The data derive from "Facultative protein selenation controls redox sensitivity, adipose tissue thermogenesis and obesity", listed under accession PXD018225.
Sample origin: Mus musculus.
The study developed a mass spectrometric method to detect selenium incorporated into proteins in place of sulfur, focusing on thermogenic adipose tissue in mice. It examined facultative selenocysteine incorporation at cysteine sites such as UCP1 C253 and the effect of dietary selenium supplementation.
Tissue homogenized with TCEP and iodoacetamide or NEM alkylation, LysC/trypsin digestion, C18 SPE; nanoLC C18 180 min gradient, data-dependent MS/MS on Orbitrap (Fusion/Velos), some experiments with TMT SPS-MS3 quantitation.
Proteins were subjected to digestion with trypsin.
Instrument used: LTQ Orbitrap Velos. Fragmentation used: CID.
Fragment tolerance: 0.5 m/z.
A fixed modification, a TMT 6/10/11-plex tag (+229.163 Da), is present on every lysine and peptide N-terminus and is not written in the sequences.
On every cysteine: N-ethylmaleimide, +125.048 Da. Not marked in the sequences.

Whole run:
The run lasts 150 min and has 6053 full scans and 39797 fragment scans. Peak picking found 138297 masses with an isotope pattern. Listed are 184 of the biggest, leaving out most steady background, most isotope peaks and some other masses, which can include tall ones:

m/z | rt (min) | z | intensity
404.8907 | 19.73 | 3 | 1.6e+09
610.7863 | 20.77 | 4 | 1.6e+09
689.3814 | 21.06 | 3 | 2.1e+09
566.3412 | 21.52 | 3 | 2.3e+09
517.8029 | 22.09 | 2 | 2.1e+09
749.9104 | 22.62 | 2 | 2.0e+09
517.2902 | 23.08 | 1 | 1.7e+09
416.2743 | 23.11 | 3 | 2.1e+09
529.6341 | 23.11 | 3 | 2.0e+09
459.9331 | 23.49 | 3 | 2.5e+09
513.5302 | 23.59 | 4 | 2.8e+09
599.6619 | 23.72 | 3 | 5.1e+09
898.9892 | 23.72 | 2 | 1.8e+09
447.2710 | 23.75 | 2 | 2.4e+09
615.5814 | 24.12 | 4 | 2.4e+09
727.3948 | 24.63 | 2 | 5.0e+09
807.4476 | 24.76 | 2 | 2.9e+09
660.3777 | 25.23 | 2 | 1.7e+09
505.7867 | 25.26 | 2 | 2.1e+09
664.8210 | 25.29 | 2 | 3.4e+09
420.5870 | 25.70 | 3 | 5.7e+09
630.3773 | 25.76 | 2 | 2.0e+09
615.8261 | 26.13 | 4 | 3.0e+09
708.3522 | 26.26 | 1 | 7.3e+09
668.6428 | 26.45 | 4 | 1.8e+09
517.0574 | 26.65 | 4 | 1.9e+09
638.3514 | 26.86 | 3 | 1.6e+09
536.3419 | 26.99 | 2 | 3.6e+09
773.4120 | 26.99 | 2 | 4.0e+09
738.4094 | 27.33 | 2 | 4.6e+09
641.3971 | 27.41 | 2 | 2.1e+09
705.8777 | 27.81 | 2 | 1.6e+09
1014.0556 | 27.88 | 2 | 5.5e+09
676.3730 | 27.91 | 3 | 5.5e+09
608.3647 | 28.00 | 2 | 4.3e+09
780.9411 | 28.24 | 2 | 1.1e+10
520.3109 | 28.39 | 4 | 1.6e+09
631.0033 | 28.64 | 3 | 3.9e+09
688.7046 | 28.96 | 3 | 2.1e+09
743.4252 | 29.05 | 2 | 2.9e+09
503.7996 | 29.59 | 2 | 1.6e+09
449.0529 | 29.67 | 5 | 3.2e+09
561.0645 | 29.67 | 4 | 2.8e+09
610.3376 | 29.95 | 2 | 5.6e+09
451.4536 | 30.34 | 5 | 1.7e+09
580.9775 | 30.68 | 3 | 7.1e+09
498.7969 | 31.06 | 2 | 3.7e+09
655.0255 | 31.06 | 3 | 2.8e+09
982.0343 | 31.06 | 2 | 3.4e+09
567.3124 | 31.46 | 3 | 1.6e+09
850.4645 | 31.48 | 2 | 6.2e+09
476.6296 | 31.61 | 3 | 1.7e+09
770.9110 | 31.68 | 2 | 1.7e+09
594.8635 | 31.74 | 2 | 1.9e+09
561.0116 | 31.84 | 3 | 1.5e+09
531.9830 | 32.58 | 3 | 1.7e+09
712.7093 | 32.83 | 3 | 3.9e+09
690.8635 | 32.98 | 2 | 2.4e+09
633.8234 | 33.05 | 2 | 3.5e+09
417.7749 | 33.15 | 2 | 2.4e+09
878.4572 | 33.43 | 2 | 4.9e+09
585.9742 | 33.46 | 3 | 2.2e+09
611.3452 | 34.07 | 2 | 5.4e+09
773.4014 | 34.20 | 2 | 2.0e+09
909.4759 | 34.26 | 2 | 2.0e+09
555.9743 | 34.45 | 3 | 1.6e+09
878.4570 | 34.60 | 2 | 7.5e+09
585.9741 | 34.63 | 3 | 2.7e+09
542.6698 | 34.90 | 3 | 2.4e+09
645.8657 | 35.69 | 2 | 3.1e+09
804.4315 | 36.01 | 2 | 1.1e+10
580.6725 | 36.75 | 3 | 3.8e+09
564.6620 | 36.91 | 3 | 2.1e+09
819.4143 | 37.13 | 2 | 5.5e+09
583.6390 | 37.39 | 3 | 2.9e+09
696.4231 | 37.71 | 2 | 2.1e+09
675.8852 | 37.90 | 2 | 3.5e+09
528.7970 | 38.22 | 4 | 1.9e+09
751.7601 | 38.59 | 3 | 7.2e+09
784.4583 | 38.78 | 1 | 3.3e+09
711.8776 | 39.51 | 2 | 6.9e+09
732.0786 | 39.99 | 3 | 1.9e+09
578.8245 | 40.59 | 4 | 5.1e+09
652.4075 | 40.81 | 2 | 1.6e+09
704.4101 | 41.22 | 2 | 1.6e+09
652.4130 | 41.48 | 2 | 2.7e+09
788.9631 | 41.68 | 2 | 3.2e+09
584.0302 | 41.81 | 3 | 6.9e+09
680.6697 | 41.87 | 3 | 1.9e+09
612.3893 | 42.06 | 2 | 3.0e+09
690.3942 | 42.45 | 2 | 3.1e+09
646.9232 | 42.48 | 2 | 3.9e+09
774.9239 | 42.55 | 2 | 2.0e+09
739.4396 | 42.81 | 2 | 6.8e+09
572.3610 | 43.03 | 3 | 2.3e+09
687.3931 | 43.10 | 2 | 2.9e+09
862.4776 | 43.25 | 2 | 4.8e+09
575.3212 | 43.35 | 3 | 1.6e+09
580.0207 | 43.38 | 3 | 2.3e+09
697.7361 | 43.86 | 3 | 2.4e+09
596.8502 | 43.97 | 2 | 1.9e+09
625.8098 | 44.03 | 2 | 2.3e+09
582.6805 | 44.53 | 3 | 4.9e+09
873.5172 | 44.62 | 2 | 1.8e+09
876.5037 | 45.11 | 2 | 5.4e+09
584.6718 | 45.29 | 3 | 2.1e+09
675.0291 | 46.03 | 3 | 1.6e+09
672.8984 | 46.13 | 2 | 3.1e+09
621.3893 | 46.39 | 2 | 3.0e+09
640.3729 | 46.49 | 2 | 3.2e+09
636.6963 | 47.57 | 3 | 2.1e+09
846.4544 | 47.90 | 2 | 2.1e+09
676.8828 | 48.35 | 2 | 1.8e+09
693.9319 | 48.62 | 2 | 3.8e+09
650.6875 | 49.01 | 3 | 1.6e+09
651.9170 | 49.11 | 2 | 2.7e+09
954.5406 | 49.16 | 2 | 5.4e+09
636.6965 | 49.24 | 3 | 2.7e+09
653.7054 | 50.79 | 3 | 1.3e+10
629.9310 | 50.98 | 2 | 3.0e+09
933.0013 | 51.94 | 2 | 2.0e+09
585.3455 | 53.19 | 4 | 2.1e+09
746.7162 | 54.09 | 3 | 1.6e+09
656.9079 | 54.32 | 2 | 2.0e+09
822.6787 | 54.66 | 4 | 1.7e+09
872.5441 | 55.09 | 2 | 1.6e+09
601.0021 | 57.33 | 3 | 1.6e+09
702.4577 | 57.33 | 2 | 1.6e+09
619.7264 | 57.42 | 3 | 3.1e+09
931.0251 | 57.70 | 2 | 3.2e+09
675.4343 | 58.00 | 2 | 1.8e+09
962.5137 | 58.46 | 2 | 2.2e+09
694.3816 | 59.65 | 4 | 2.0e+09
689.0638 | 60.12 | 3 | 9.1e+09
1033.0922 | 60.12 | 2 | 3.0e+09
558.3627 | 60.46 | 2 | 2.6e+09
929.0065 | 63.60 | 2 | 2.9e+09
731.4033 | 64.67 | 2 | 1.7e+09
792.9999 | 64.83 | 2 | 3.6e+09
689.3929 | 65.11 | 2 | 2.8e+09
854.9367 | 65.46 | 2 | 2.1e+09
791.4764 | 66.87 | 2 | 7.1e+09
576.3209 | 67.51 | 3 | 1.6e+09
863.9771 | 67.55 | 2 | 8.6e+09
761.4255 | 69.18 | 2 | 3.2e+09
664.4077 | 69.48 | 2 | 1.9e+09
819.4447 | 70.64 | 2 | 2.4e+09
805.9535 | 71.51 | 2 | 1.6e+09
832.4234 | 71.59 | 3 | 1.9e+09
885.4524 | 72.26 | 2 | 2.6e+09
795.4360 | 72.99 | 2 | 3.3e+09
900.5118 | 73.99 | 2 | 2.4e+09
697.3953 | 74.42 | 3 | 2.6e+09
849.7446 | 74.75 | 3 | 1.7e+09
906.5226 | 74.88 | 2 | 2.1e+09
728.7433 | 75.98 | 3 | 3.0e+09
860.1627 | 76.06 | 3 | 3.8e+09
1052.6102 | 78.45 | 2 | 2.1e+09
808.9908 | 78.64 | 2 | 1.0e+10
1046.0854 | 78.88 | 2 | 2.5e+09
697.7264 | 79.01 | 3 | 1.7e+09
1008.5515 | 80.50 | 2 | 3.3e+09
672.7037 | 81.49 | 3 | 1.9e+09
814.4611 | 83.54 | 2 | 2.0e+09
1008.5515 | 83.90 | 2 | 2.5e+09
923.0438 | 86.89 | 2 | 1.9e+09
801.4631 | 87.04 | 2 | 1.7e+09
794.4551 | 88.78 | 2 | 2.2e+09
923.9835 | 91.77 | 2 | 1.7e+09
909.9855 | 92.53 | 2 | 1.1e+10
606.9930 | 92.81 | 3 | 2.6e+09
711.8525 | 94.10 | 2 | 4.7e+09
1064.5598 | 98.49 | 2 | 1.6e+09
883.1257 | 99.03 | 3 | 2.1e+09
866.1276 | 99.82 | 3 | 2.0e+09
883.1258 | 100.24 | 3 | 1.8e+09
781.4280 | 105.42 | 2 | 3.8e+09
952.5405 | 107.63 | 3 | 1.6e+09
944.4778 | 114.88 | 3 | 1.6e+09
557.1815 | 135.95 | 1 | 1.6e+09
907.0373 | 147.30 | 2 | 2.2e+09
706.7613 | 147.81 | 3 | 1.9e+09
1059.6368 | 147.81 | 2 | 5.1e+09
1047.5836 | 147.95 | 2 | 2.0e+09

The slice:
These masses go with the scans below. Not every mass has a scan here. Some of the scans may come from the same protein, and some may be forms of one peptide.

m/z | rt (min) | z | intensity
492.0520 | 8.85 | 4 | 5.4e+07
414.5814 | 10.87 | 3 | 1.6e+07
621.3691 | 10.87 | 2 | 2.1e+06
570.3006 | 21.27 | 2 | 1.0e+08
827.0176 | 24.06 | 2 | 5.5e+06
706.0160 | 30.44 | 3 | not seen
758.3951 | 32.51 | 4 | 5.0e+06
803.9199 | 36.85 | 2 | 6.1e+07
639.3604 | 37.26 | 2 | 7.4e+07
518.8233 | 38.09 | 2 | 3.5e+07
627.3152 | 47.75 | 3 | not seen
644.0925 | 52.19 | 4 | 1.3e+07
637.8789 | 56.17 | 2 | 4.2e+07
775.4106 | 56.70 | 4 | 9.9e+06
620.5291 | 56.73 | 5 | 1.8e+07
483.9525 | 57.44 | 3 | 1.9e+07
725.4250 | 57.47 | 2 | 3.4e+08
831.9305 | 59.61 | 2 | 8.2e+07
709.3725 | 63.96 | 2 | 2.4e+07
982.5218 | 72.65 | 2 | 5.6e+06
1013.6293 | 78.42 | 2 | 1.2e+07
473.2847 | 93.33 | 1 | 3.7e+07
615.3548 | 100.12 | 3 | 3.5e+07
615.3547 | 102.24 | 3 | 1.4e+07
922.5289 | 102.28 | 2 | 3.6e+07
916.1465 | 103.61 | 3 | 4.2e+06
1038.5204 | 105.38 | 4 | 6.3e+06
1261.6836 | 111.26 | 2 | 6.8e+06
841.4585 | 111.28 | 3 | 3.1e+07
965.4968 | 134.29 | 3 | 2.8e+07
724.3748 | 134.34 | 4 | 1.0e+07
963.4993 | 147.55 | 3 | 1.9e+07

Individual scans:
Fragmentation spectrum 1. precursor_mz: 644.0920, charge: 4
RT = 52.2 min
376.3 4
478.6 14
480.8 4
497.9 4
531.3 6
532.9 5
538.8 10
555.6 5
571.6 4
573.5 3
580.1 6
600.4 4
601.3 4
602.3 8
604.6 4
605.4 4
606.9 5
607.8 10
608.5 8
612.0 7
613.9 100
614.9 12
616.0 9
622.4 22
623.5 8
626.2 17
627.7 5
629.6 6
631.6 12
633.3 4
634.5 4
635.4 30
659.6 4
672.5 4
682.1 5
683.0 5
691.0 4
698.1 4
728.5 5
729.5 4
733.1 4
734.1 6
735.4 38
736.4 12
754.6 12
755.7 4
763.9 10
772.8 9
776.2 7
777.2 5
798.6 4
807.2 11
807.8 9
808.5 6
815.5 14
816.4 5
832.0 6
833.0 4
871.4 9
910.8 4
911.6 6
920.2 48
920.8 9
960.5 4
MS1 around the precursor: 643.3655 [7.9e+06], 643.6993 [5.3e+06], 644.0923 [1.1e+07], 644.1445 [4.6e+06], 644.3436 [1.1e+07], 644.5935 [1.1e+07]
Candidates, best first:
1. AGTYLPQSYLIHEHMVITDR	98%
From: Integral membrane protein 2B (Itm2b, O89051)
Peak annotations: y10^2 (626.2), y12^2 (763.9), y13^2 (807.8), y13^3 (538.8), y15^2 (920.2), b4 (622.4), b5 (735.4), b7 (960.5), b14^2 (920.8), y15^3 or b14^3 (613.9), y7 or y14^2 (871.4), b4 iso1 (623.5), b5 iso1 (736.4)

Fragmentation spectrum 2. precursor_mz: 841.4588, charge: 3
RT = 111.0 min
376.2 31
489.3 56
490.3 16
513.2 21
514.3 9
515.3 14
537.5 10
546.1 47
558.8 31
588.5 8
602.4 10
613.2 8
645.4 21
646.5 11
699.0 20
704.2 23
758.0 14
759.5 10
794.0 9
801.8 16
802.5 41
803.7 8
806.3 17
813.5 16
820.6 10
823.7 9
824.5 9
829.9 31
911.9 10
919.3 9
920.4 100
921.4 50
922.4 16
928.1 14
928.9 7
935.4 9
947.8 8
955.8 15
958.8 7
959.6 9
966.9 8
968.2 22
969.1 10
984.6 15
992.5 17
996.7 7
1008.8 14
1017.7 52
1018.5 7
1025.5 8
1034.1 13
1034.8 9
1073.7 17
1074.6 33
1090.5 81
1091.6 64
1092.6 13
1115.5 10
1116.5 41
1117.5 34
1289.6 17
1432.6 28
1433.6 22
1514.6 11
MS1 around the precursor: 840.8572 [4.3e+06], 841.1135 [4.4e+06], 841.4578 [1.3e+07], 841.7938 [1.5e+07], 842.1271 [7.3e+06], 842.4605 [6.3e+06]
Candidates, best first:
1. AMT(ph)PPLPVSTQPFSNGVLK	95%
From: A-kinase anchor protein 1, mitochondrial (Akap1, O08715)
Peak annotations: y1 (376.2), y2 (489.3), y3 (588.5), y4 (645.4), y5 (759.5), y8 (1090.5), y11^2 (704.2), y13^2 (801.8), y16^2 (955.8), b3 (613.2), b6 (920.4), b8 (1116.5), b8^2 (558.8), b9^2 (602.4), b11 (1432.6), b16^2 (968.2), b17^2 (1017.7), b3-H3PO4 (515.3), b13-H2O^2 (829.9), b16-H2O^2 (958.8), b18-H3PO4^2 (1025.5), y2 iso1 (490.3), y4 iso1 (646.5), b6 iso1 (921.4), y8 iso1 (1091.6), b8 iso1 (1117.5), b11 iso1 (1433.6)

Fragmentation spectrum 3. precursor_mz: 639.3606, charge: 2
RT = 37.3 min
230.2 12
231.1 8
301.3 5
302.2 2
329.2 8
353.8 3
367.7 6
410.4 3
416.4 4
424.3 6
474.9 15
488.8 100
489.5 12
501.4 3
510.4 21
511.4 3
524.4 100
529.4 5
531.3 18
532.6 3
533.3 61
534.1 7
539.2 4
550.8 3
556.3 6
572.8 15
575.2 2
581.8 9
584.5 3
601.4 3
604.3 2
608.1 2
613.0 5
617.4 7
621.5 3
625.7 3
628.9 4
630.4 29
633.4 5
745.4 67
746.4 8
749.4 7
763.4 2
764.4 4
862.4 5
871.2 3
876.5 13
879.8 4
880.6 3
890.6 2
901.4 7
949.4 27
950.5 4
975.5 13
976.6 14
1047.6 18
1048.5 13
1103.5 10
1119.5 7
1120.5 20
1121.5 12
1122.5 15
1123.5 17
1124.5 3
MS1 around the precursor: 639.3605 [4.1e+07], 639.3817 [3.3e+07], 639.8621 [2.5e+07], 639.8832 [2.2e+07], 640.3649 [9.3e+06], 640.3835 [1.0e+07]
Candidates, best first:
1. VSLTDMVQR	99%
From: Dystonin (Dst, Q91ZU6)
Peak annotations: y4 (533.3), y6 (749.4), y7 (862.4), y8 (949.4), b1 (329.2), b3 (529.4), b5 (745.4), b6 (876.5), b7 (975.5), b8 (1103.5), a1 (301.3), a3 (501.4), y4 iso1 (534.1), b5 iso1 (746.4), y8 iso1 (950.5)

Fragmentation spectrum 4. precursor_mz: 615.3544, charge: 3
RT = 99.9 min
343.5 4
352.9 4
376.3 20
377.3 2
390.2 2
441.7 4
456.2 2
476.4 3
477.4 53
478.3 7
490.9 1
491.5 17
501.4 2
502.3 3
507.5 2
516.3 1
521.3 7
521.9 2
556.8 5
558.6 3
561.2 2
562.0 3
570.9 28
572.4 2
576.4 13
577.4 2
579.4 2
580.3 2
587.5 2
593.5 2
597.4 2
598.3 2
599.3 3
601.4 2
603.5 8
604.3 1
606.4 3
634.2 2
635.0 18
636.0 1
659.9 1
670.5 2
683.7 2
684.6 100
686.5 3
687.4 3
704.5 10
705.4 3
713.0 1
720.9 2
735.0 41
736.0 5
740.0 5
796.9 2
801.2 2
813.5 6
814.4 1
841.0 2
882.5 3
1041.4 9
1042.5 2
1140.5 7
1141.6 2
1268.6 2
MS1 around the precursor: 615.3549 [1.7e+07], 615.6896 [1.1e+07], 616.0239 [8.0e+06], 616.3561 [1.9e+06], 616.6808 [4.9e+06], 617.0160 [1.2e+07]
Candidates, best first:
1. LPLMECVQVTK	99%
From: ATP-dependent 6-phosphofructokinase, liver type (Pfkl, P12382) (or a close relative)
Peak annotations: y1 (376.3), y2 (477.4), y3 (576.4), y4 (704.5), y4^2 (352.9), b5 (813.5), b6 (1041.4), b6^2 (521.3), b7 (1140.5), b7^2 (570.9), b8 (1268.6), b8^2 (635.0), b9^2 (684.6), b10^2 (735.0), y4-H2O (686.5), b7-H2O^2 (562.0), y1 iso1 (377.3), y2 iso1 (478.3), y3 iso1 (577.4), y4 iso1 (705.4), b5 iso1 (814.4), b6 iso1 (1042.5), b7 iso1 (1141.6)

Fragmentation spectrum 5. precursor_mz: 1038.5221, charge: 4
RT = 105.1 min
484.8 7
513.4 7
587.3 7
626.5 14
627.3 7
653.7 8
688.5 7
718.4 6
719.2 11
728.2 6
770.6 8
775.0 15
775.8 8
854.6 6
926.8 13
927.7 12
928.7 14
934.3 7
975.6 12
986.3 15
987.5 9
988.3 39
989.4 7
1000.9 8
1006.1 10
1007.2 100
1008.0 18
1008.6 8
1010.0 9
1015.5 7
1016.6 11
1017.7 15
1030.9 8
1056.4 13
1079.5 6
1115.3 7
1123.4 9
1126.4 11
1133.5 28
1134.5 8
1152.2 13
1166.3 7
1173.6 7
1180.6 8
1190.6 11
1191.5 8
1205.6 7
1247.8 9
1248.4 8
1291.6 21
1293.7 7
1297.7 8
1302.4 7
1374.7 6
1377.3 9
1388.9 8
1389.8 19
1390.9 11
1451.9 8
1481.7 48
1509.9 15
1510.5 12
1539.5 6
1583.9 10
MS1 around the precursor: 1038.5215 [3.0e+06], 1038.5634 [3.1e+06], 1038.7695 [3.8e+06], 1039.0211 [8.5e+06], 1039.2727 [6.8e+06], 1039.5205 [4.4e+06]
Candidates, best first:
1. GLLSQNGSFGPSPVSGGECS(ph)PPLPAEPPGRPLSATLSR	75%
2. GLLSQNGSFGPSPVS(ph)GGECSPPLPAEPPGRPLSATLSR	5%
Too few site-determining ions to place the modification firmly.
From: Transport and Golgi organization protein 1 homolog (Mia3, Q8BI84), if the peptide is right
Peak annotations for the leading candidate: y12^2 (626.5), y14 (1451.9), y15^2 (775.0), y18^2 (928.7), y20^2 (1126.4), y23^2 (1247.8), y26^3 (926.8), y28^2 (1481.7), y28^3 (988.3), y29^2 (1509.9), y29^3 (1007.2), b3 (513.4), b8 (986.3), b9 (1133.5), b12 (1374.7), b10-NH3 (1173.6), b25-H2O^2 (1377.3), b10 or y21^2 (1190.6), y24^2 or y25-H3PO4^2 (1291.6), b8 iso1 (987.5), b9 iso1 (1134.5)

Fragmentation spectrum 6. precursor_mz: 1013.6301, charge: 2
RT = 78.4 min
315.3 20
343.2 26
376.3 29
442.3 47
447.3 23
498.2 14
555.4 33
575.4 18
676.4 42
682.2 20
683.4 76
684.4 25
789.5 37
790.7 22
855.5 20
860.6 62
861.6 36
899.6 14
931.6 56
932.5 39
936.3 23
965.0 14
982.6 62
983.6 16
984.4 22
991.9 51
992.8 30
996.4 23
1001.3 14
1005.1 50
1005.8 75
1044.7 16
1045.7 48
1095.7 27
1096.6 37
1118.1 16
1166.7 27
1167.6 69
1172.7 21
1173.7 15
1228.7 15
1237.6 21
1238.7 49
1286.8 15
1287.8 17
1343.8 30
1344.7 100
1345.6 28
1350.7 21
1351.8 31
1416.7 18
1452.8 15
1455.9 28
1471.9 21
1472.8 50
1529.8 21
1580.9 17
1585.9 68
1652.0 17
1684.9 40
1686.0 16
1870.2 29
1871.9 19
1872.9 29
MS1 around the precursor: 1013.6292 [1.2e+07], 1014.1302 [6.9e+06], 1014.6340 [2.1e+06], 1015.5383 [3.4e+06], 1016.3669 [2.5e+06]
Candidates, best first:
1. IVLQGNQLAALTQAK	99%
From: Chromodomain-helicase-DNA-binding protein 8 (Chd8, Q09XV5)
Peak annotations: y1 (376.3), y2 (447.3), y3 (575.4), y4 (676.4), y5 (789.5), y6 (860.6), y7 (931.6), y8 (1044.7), y9 (1172.7), y10 (1286.8), y11 (1343.8), y12 (1471.9), b1 (343.2), b2 (442.3), b3 (555.4), b4 (683.4), b7 (982.6), b8 (1095.7), b9 (1166.7), b10 (1237.6), b11 (1350.7), a1 (315.3), b4 iso1 (684.4), y5 iso1 (790.7), y6 iso1 (861.6), y7 iso1 (932.5), b7 iso1 (983.6), y9 iso1 (1173.7)

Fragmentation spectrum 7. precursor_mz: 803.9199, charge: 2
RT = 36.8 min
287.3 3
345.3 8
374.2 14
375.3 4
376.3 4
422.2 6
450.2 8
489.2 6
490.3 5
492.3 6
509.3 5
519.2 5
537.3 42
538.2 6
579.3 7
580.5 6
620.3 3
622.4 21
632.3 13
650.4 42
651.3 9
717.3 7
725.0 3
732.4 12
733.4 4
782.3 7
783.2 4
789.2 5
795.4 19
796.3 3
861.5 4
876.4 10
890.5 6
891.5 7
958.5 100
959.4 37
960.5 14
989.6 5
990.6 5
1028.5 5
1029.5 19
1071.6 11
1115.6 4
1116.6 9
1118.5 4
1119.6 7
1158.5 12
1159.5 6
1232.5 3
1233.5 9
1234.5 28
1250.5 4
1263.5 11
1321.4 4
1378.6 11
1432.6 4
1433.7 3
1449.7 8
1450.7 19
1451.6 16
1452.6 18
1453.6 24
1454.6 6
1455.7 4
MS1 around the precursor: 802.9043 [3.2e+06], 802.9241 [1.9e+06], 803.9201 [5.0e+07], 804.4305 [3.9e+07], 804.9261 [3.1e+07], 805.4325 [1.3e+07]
Candidates, best first:
1. DFSPTIVEDQAR	90%
From: Terminal uridylyltransferase 7 (Tut7, Q5BLK4)
Peak annotations: y3 (374.2), y4 (489.2), y6 (717.3), y9 (1028.5), y10 (1115.6), b1 (345.3), b2 (492.3), b3 (579.3), b6 (890.5), b7 (989.6), b8 (1118.5), b9 (1233.5), b11 (1432.6), y3 iso1 (375.3), b11 iso1 (1433.7)

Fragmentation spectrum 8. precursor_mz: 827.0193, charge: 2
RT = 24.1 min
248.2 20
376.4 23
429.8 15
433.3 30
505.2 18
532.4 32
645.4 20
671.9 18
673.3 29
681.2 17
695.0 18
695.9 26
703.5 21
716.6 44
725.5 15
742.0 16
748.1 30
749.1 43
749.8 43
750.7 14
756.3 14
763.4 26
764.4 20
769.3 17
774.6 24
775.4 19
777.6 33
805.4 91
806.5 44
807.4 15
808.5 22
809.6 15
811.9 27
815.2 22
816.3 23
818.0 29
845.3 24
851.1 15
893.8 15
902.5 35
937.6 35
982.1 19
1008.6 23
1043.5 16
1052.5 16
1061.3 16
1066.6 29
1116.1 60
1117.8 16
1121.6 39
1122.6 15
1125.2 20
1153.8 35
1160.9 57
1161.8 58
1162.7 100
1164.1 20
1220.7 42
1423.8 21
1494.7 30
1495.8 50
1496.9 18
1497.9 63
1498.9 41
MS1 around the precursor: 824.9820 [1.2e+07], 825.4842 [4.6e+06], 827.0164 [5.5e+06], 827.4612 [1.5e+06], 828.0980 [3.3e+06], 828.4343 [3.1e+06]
Candidates, best first:
1. KEEYIVGK	99%
From: A-kinase anchor protein 1, mitochondrial (Akap1, O08715)
Peak annotations: y2 (433.3), y3 (532.4), y4 (645.4), y5 (808.5), y6 (937.6), y7 (1066.6), b2 (716.6), b4 (1008.6), b5 (1121.6), b6 (1220.7), precursor-H2O^2 (818.0), y5 iso1 (809.6), b5 iso1 (1122.6)

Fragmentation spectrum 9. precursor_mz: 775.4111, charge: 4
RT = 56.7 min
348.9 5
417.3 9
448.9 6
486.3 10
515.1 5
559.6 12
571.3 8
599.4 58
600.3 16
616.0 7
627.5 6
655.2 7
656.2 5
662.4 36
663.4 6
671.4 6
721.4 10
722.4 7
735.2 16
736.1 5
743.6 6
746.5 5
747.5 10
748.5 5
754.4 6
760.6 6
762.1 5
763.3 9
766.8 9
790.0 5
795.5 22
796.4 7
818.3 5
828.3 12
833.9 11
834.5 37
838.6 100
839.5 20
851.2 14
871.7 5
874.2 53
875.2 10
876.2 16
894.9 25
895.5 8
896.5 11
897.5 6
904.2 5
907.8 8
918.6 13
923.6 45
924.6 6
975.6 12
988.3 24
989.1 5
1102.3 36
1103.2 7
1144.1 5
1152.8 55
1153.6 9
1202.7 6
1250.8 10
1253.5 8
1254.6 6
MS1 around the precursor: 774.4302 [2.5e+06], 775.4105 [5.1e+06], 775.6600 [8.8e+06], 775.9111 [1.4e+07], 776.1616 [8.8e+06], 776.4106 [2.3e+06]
Candidates, best first:
1. AQGLPVTCEVAPHHLFLNREDLER	99%
From: Multifunctional protein CAD (Cad, B2RQC6)
Peak annotations: y3 (417.3), y11^2 (721.4), y12^2 (790.0), y13^2 (838.6), y13^3 (559.6), y14^2 (874.2), y15^2 (923.6), y16^2 (988.3), y17^2 (1102.3), y17^3 (735.2), y18^2 (1152.8), y20^2 (1250.8), y20^3 (834.5), b3 (486.3), b4 (599.4), b6 (795.5), b7 (896.5), b9 (1253.5), b21^3 (894.9), b23^3 (975.6), a4 (571.3), b4 iso1 (600.3), b6 iso1 (796.4), b7 iso1 (897.5), b9 iso1 (1254.6)

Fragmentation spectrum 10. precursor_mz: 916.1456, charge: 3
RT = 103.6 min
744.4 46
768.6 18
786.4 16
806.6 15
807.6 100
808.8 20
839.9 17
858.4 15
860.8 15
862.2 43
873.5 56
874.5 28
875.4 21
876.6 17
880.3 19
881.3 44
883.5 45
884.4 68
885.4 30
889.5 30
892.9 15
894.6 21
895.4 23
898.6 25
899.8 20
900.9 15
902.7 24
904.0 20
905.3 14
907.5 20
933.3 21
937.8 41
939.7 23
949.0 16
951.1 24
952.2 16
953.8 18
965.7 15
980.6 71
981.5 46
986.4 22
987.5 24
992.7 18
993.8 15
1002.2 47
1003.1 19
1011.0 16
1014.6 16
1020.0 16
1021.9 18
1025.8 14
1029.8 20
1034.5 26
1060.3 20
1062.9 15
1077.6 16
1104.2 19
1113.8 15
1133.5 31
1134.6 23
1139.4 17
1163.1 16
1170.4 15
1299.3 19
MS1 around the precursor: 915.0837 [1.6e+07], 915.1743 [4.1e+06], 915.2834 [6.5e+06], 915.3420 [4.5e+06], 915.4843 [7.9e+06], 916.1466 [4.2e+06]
Candidates, best first:
1. LPPAAGDEPPDPNLFIEPITEER	90%
From: Chromodomain-helicase-DNA-binding protein 8 (Chd8, Q09XV5)
Peak annotations: y6 (744.4), y7 (873.5), y9 (1133.5), y15^2 (884.4), y18^2 (1034.5), b8 (980.6), b9 (1077.6), b14^2 (807.6), b15^2 (881.3), b16^2 (937.8), b17^2 (1002.2), y7 iso1 (874.5), b8 iso1 (981.5), y9 iso1 (1134.6)

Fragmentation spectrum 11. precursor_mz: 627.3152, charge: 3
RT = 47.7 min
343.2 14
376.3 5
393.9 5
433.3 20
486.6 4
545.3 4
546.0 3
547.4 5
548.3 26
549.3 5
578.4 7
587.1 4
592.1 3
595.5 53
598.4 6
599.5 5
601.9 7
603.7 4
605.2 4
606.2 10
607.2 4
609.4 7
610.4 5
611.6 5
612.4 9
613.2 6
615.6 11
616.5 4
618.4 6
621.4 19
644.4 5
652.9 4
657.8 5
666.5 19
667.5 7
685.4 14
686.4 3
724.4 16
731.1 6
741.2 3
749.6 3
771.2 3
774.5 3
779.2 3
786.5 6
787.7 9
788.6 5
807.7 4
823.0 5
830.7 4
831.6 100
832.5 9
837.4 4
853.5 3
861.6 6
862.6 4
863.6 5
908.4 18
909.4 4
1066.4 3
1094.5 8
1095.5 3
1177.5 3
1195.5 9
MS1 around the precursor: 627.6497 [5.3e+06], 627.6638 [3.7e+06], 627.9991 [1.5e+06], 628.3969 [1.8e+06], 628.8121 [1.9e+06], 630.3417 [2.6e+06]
Candidates, best first:
1. FTCMAWTHDGK	99%
From: Prolyl endopeptidase (Prep, Q9QUR6)
Peak annotations: y1 (376.3), y2 (433.3), y3 (548.3), y4 (685.4), y4^2 (343.2), y5 (786.5), b4 (837.4), b5 (908.4), b6 (1094.5), b7 (1195.5), b9^2 (724.4), precursor-H2O^3 (621.4), y3 iso1 (549.3), y4 iso1 (686.4), b5 iso1 (909.4), b6 iso1 (1095.5)

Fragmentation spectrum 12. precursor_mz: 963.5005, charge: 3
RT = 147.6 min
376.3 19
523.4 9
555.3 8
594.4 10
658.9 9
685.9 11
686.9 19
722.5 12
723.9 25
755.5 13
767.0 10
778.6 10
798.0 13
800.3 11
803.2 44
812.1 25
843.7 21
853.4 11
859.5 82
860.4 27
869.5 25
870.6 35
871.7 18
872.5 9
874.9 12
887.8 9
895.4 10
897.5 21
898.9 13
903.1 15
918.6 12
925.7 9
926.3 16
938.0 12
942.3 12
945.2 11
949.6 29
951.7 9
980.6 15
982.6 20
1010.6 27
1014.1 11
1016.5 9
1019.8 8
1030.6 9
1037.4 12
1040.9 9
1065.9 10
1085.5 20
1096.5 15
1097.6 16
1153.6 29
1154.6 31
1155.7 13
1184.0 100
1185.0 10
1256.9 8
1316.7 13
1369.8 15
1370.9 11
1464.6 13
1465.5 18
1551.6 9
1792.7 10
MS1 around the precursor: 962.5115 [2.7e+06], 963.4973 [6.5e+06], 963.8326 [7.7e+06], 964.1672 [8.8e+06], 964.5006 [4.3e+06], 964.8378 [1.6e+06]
Candidates, best first:
1. IVDDCGGAFTMGTIGGGIFQAFK	90%
From: Mitochondrial import inner membrane translocase subunit Tim17-A (Timm17a, Q9Z0V8)
Peak annotations: y1 (376.3), y2 (523.4), y3 (594.4), y4 (722.5), y5 (869.5), y6 (982.6), y8 (1096.5), y9 (1153.6), y13^2 (778.6), y16^2 (938.0), b8 (1085.5), b11 (1464.6), b13^2 (812.1), b15 (1792.7), b16^2 (925.7), b18^2 (1010.6), b21^2 (1184.0), b11-H2O^2 (723.9), b13-H2O^2 (803.2), b14-H2O^2 (859.5)

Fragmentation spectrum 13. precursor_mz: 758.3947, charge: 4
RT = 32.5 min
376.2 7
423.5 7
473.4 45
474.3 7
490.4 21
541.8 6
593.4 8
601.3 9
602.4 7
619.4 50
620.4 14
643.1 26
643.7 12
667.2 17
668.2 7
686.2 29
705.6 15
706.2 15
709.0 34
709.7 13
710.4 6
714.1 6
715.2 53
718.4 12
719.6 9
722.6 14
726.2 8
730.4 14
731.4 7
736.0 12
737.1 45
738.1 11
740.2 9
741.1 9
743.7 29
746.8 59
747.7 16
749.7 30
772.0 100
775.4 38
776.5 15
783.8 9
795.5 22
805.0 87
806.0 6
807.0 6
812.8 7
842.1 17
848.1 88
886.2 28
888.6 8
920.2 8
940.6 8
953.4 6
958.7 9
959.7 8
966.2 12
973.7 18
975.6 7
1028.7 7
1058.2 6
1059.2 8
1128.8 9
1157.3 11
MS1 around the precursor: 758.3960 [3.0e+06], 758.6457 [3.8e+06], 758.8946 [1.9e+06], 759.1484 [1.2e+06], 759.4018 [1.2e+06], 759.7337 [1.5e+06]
Candidates, best first:
1. EKENPEFPHGGMDESLGVENK	99%
From: Dystonin (Dst, Q91ZU6)
Peak annotations: y1 (376.2), y2 (490.4), y3 (619.4), y4 (718.4), y5 (775.4), y6 (888.6), y7 (975.6), b3^2 (423.5), b6^2 (593.4), b14^3 (686.2), b16^2 (1128.8), b17^2 (1157.3), b17^3 (772.0), b18^3 (805.0), b19^3 (848.1), y3-H2O (601.3), b15^3 or b8^2 (715.2), y3 iso1 (620.4), y5 iso1 (776.5)

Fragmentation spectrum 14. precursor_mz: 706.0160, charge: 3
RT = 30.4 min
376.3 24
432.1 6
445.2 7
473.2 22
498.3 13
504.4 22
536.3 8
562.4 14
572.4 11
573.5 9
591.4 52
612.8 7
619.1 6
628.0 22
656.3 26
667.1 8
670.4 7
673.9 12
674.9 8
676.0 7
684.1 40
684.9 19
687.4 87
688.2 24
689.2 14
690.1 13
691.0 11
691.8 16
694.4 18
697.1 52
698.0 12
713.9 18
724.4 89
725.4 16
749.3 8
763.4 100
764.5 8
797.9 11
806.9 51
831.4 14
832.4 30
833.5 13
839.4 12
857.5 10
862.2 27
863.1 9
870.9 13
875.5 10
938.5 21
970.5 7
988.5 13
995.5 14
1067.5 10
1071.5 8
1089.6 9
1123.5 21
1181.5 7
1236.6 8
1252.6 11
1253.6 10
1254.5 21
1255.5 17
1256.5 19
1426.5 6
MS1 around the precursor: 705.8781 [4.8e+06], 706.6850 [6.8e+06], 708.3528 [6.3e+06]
Candidates, best first:
1. S(fo)GDSEVYQMGDVSQK	40%
2. SGDS(fo)EVYQMGDVSQK	40%
Too few site-determining ions to place the modification firmly.
From: Single-stranded DNA-binding protein, mitochondrial (Ssbp1, Q9CYR0), if the peptide is right
Peak annotations for the leading candidate: y1 (376.3), y2 (504.4), y3 (591.4), b6 (832.4), b7 (995.5), b7^2 (498.3), b8 (1123.5), b8^2 (562.4), b9 (1254.5), b9^2 (628.0), b10^2 (656.3), b11 (1426.5), b11^2 (713.9), b12^2 (763.4), b13^2 (806.9), b14^2 (870.9), b9-H2O (1236.6), b13-H2O^2 (797.9), b6 iso1 (833.5), b9 iso1 (1255.5)

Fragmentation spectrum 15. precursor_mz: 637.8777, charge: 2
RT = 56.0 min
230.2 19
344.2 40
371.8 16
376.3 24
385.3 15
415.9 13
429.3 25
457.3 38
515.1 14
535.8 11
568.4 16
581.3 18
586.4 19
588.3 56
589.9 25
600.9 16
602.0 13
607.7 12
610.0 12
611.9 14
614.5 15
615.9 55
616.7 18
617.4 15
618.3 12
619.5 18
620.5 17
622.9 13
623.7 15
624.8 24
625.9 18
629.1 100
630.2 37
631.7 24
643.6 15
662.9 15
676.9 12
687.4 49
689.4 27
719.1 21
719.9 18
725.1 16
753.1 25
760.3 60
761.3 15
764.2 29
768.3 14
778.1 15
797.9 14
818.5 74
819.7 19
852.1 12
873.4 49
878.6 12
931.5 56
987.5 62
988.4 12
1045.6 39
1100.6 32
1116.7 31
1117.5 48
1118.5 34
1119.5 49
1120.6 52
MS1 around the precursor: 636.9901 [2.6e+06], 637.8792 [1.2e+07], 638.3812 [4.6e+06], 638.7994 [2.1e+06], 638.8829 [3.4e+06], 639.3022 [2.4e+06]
Candidates, best first:
1. NLMTALNIR	99%
From: Beta-galactosidase (Glb1, P23780)
Peak annotations: y5 (586.4), y6 (687.4), y7 (818.5), y8 (931.5), b1 (344.2), b2 (457.3), b3 (588.3), b4 (689.4), b5 (760.3), b6 (873.4), b7 (987.5), b8 (1100.6), a2 (429.3), precursor-H2O^2 (629.1), b5 iso1 (761.3), b7 iso1 (988.4)

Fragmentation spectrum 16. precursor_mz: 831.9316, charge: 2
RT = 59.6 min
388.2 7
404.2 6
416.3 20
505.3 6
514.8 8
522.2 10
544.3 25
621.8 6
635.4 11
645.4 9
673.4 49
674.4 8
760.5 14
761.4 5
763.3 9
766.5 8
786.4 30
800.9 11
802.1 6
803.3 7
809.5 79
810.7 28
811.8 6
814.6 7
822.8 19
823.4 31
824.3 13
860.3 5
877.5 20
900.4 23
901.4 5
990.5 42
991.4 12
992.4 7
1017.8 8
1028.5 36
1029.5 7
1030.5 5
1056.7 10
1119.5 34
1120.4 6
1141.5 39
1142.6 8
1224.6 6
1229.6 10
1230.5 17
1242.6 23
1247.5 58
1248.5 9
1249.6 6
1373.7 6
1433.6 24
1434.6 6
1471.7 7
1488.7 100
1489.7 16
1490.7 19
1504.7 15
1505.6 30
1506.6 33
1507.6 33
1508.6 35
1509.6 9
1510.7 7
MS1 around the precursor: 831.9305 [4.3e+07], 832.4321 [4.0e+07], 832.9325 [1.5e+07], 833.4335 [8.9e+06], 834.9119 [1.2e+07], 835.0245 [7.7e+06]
Candidates, best first:
1. WQELNQLTMDR	99%
From: Dystonin (Dst, Q91ZU6)
Peak annotations: y4 (522.2), y5 (635.4), y6 (763.3), y7 (877.5), y8 (990.5), y9 (1119.5), y10 (1247.5), b1 (416.3), b2 (544.3), b3 (673.4), b4 (786.4), b5 (900.4), b6 (1028.5), b7 (1141.5), b8 (1242.6), b9 (1373.7), b10 (1488.7), y3-NH3 (404.2), y4-NH3 (505.3), y7-NH3 (860.3), y10-H2O (1229.6), y10-NH3 (1230.5), b8-H2O (1224.6), b10-NH3 (1471.7), a1 (388.2), a3 (645.4), precursor-H2O^2 (822.8), b3 iso1 (674.4), b5 iso1 (901.4), y8 iso1 (991.4), b6 iso1 (1029.5), y9 iso1 (1120.4), b7 iso1 (1142.6), y10 iso1 (1248.5), b10 iso1 (1489.7)

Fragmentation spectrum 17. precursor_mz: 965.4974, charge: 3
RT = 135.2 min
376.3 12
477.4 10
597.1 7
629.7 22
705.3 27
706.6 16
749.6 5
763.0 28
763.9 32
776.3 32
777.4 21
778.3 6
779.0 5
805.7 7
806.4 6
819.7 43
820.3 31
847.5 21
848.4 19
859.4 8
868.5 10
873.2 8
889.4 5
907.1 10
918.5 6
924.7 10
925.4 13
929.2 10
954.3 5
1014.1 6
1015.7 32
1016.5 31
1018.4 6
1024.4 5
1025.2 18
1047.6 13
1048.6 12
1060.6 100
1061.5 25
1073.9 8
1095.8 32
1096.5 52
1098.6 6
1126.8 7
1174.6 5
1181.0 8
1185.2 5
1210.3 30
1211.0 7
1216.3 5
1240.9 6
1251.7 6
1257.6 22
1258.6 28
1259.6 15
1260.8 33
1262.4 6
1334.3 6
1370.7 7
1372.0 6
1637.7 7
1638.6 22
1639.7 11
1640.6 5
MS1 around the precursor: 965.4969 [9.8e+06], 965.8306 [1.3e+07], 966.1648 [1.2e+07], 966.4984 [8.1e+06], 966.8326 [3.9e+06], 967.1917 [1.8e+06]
Candidates, best first:
1. HQGTCFYFGELPLSLAACTK	90%
From: Transient receptor potential cation channel subfamily V member 2 (Trpv2, Q9WTR1)
Peak annotations: y1 (376.3), y2 (477.4), y3 (705.3), y4 (776.3), y5 (847.5), y7 (1047.6), y9 (1257.6), y9^2 (629.7), y10 (1370.7), y12^2 (779.0), b10^2 (763.0), b11 (1637.7), b11^2 (819.7), b13^2 (924.7), b15^2 (1024.4), b17^2 (1095.8), b15-H2O^2 (1015.7), b12-NH3^2 or b12-H2O^2 (859.4), y14-NH3^2 or y14-H2O^2 (925.4)

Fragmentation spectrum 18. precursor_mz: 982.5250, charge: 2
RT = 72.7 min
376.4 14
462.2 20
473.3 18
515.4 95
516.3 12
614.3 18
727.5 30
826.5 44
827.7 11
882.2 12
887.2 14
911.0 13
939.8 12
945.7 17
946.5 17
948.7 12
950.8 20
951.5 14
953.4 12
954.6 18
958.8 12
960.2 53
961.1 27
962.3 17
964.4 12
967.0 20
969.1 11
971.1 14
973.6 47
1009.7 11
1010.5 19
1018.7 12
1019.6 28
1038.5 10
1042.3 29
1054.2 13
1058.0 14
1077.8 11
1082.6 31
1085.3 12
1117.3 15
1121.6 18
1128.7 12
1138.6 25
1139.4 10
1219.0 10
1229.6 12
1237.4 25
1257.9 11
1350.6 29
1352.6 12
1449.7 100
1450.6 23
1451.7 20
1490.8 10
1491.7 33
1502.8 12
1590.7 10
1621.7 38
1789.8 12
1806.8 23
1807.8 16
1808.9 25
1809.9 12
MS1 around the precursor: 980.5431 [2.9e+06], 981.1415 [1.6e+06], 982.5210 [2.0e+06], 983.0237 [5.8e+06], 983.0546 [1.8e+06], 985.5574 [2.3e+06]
Candidates, best first:
1. IGDVLVQQFSGETGER	99%
From: Rho guanine nucleotide exchange factor 18 (Arhgef18, Q6P9R4)
Peak annotations: y4 (462.2), y9 (1010.5), y10 (1138.6), y11 (1237.4), y12 (1350.6), y13 (1449.7), y15 (1621.7), b3 (515.4), b4 (614.3), b5 (727.5), b6 (826.5), b7 (954.6), b8 (1082.6), b9 (1229.6), b12 (1502.8), b15 (1789.8), precursor-H2O^2 (973.6), b3 iso1 (516.3), y10 iso1 (1139.4), y13 iso1 (1450.6)

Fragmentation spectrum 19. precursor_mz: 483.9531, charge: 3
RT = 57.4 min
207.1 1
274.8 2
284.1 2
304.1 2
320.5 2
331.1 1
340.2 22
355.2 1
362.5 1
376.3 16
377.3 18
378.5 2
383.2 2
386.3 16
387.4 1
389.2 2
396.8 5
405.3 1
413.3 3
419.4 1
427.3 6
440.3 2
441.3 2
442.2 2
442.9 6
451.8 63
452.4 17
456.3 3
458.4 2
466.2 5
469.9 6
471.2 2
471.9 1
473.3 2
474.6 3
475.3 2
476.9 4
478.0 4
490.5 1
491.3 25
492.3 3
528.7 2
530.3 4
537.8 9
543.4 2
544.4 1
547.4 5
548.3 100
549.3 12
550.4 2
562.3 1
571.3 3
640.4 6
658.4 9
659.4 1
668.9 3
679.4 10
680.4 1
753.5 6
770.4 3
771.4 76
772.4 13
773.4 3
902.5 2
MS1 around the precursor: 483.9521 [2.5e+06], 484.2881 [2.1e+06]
Candidates, best first:
1. VELSLMGDK	99%
From: A-kinase anchor protein 1, mitochondrial (Akap1, O08715)
Peak annotations: y1 (376.3), y2 (491.3), y3 (548.3), y4 (679.4), y4^2 (340.2), y5^2 (396.8), b3 (571.3), b4 (658.4), b5 (771.4), b5^2 (386.3), b6^2 (451.8), b8^2 (537.8), y3-H2O (530.3), b4-H2O (640.4), b5-H2O (753.5), b5-H2O^2 (377.3), b6-H2O^2 (442.9), y2 iso1 (492.3), y3 iso1 (549.3), b4 iso1 (659.4), y4 iso1 (680.4), b5 iso1 (772.4)

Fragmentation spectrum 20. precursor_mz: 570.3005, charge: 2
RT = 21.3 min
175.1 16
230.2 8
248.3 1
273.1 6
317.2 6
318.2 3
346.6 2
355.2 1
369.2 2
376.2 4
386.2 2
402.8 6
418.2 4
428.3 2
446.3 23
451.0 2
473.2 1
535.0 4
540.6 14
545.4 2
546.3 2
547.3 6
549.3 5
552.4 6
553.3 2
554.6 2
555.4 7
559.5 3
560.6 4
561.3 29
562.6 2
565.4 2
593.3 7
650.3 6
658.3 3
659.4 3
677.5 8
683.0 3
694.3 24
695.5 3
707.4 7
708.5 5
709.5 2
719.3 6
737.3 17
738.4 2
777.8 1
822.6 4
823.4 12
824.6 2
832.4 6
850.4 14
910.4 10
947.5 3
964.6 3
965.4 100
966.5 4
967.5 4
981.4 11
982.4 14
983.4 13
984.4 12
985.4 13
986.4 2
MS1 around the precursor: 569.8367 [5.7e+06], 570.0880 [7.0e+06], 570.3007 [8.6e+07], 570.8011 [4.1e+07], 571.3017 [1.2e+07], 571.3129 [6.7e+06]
Candidates, best first:
1. SEFGSLDR	99%
From: Transport and Golgi organization protein 1 homolog (Mia3, Q8BI84)
Peak annotations: y1 (175.1), y5 (547.3), y6 (694.3), y7 (823.4), b1 (317.2), b2 (446.3), b3 (593.3), b4 (650.3), b5 (737.3), b6 (850.4), b7 (965.4), y2-NH3 (273.1), y3-NH3 (386.2), b5-H2O (719.3), b6-H2O (832.4), b7-H2O (947.5), a2 (418.2), precursor-H2O^2 (561.3), y6 iso1 (695.5), b5 iso1 (738.4), y7 iso1 (824.6), b7 iso1 (966.5)

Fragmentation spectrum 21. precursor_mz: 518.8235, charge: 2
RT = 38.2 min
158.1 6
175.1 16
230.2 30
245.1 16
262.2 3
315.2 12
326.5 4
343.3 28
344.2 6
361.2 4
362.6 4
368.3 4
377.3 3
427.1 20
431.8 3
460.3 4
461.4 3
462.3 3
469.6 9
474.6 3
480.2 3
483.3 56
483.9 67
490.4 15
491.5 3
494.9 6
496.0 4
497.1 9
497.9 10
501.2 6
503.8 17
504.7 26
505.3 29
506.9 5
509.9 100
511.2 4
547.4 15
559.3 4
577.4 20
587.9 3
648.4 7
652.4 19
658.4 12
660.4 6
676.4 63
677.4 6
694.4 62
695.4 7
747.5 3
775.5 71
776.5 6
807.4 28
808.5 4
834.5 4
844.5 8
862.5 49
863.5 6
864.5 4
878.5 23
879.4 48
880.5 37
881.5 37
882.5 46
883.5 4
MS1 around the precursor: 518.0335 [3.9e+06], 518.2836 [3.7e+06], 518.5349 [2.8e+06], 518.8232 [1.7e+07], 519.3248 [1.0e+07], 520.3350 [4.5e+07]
Candidates, best first:
1. LFSVVSR	99%
From: Transient receptor potential cation channel subfamily V member 2 (Trpv2, Q9WTR1)
Peak annotations: y1 (175.1), y2 (262.2), y3 (361.2), y4 (460.3), y5 (547.4), y6 (694.4), b1 (343.3), b2 (490.4), b3 (577.4), b4 (676.4), b5 (775.5), b6 (862.5), y1-NH3 (158.1), y2-NH3 (245.1), b3-H2O (559.3), b4-H2O (658.4), b6-H2O (844.5), a1 (315.2), a2 (462.3), a4 (648.4), a5 (747.5), a6 (834.5), precursor-H2O^2 (509.9), b2 iso1 (491.5), y6 iso1 (695.4), b5 iso1 (776.5), b6 iso1 (863.5)

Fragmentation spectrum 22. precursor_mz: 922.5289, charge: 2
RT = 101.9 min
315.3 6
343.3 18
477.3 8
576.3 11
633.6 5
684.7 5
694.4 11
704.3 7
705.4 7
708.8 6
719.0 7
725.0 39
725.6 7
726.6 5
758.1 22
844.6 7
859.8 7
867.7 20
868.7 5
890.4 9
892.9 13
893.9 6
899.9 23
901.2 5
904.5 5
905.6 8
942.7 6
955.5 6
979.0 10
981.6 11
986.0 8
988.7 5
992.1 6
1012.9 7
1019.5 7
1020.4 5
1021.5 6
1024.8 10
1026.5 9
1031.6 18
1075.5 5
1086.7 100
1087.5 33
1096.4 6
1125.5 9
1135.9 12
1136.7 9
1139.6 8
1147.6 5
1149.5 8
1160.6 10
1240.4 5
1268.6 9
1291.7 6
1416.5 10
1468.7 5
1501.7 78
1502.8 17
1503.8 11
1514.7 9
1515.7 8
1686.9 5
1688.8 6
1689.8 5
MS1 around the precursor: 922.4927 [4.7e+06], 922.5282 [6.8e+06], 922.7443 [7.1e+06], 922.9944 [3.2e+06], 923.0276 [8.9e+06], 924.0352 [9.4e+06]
Same neutral mass as scan 4, at another charge, but 2 min later. Shared peaks include scan 4's b8, y2, y3 and y4.
Candidates, best first:
1. LPLMECVQVTK	99%
From: ATP-dependent 6-phosphofructokinase, liver type (Pfkl, P12382) (or a close relative)
Peak annotations: y2 (477.3), y3 (576.3), y4 (704.3), y6 (1031.6), y7 (1160.6), y8 (1291.7), y10 (1501.7), b1 (343.3), b8 (1268.6), b10 (1468.7), a1 (315.3), y10 iso1 (1502.8)

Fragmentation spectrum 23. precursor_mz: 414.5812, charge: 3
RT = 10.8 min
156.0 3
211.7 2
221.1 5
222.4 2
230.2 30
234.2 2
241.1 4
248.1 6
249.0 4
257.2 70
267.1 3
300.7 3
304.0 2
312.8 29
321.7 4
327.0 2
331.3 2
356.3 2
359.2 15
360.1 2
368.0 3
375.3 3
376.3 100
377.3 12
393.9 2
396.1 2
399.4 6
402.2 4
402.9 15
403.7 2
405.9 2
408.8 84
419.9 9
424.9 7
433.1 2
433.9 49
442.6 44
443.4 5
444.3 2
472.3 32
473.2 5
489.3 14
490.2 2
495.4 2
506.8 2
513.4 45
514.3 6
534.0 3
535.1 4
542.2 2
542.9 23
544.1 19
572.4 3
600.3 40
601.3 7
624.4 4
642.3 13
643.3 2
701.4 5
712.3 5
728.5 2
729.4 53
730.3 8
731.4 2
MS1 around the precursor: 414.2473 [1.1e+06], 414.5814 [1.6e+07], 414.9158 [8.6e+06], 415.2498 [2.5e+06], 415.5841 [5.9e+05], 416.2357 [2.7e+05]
Candidates, best first:
1. DPSLSHK	90%
From: FYVE, RhoGEF and PH domain-containing protein 5 (Fgd5, Q80UZ0)
Peak annotations: y1 (376.3), y2 (513.4), y2^2 (257.2), y3 (600.3), y3^2 (300.7), b4 (642.3), b4^2 (321.7), b5 (729.4), b6^2 (433.9), y1-NH3 (359.2), b4-H2O^2 (312.8), precursor-H2O^3 (408.8), y1-NH3 iso1 (360.1), y1 iso1 (377.3), y2 iso1 (514.3), y3 iso1 (601.3), b4 iso1 (643.3), b5 iso1 (730.3)

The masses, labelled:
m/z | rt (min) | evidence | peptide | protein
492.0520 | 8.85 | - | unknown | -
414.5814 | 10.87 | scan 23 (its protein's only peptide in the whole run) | DPSLSHK | Fgd5 (rests on one peptide)
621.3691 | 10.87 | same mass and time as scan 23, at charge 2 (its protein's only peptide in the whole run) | DPSLSHK | Fgd5 (rests on one peptide)
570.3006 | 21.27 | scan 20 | SEFGSLDR | Mia3
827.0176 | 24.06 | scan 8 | KEEYIVGK | Akap1
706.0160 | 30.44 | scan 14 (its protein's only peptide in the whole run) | S(fo)GDSEVYQMGDVSQK (only a guess) | Ssbp1, if the peptide is right (rests on one peptide)
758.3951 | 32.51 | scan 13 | EKENPEFPHGGMDESLGVENK | Dst
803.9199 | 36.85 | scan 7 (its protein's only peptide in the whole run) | DFSPTIVEDQAR | Tut7 (rests on one peptide)
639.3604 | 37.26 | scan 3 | VSLTDMVQR | Dst
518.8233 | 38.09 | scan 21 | LFSVVSR | Trpv2
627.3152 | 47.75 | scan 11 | FTCMAWTHDGK | Prep
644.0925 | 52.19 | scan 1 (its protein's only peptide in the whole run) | AGTYLPQSYLIHEHMVITDR | Itm2b (rests on one peptide)
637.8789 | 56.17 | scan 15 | NLMTALNIR | Glb1
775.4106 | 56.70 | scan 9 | AQGLPVTCEVAPHHLFLNREDLER | Cad
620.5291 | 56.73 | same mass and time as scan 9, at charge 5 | AQGLPVTCEVAPHHLFLNREDLER | Cad
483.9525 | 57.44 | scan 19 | VELSLMGDK | Akap1
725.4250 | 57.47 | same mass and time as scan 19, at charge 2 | VELSLMGDK | Akap1
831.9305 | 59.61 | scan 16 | WQELNQLTMDR | Dst
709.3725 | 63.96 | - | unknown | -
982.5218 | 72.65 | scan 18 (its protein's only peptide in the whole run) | IGDVLVQQFSGETGER | Arhgef18 (rests on one peptide)
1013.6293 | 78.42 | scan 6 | IVLQGNQLAALTQAK | Chd8
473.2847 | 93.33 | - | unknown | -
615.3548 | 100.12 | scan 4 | LPLMECVQVTK | Pfkl (or a close relative)
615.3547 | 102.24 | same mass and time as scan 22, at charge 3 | LPLMECVQVTK | Pfkl (or a close relative)
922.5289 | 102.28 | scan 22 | LPLMECVQVTK | Pfkl (or a close relative)
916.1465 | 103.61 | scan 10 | LPPAAGDEPPDPNLFIEPITEER | Chd8
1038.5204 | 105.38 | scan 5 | GLLSQNGSFGPSPVSGGECS(ph)PPLPAEPPGRPLSATLSR (uncertain) | Mia3, if the peptide is right
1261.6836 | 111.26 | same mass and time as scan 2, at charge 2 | AMT(ph)PPLPVSTQPFSNGVLK | Akap1
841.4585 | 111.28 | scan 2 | AMT(ph)PPLPVSTQPFSNGVLK | Akap1
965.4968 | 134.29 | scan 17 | HQGTCFYFGELPLSLAACTK | Trpv2
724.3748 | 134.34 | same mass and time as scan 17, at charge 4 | HQGTCFYFGELPLSLAACTK | Trpv2
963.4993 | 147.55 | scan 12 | IVDDCGGAFTMGTIGGGIFQAFK | Timm17a

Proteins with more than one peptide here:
- Scans 2, 8 and 19: 3 peptides of A-kinase anchor protein 1, mitochondrial (Akap1, O08715). These scans cover residues 127-135, 248-255 and 485-503 of its 857 residues.
- Scans 3, 13 and 16: 3 peptides of Dystonin (Dst, Q91ZU6). These scans cover residues 1716-1724, 2431-2451 and 4537-4547 of its 7393 residues.
- Scans 6 and 10: 2 peptides of Chromodomain-helicase-DNA-binding protein 8 (Chd8, Q09XV5). These scans cover residues 314-328 and 1862-1884 of its 2582 residues.
- Scans 17 and 21: 2 peptides of Transient receptor potential cation channel subfamily V member 2 (Trpv2, Q9WTR1). These scans cover residues 75-81 and 197-216 of its 756 residues.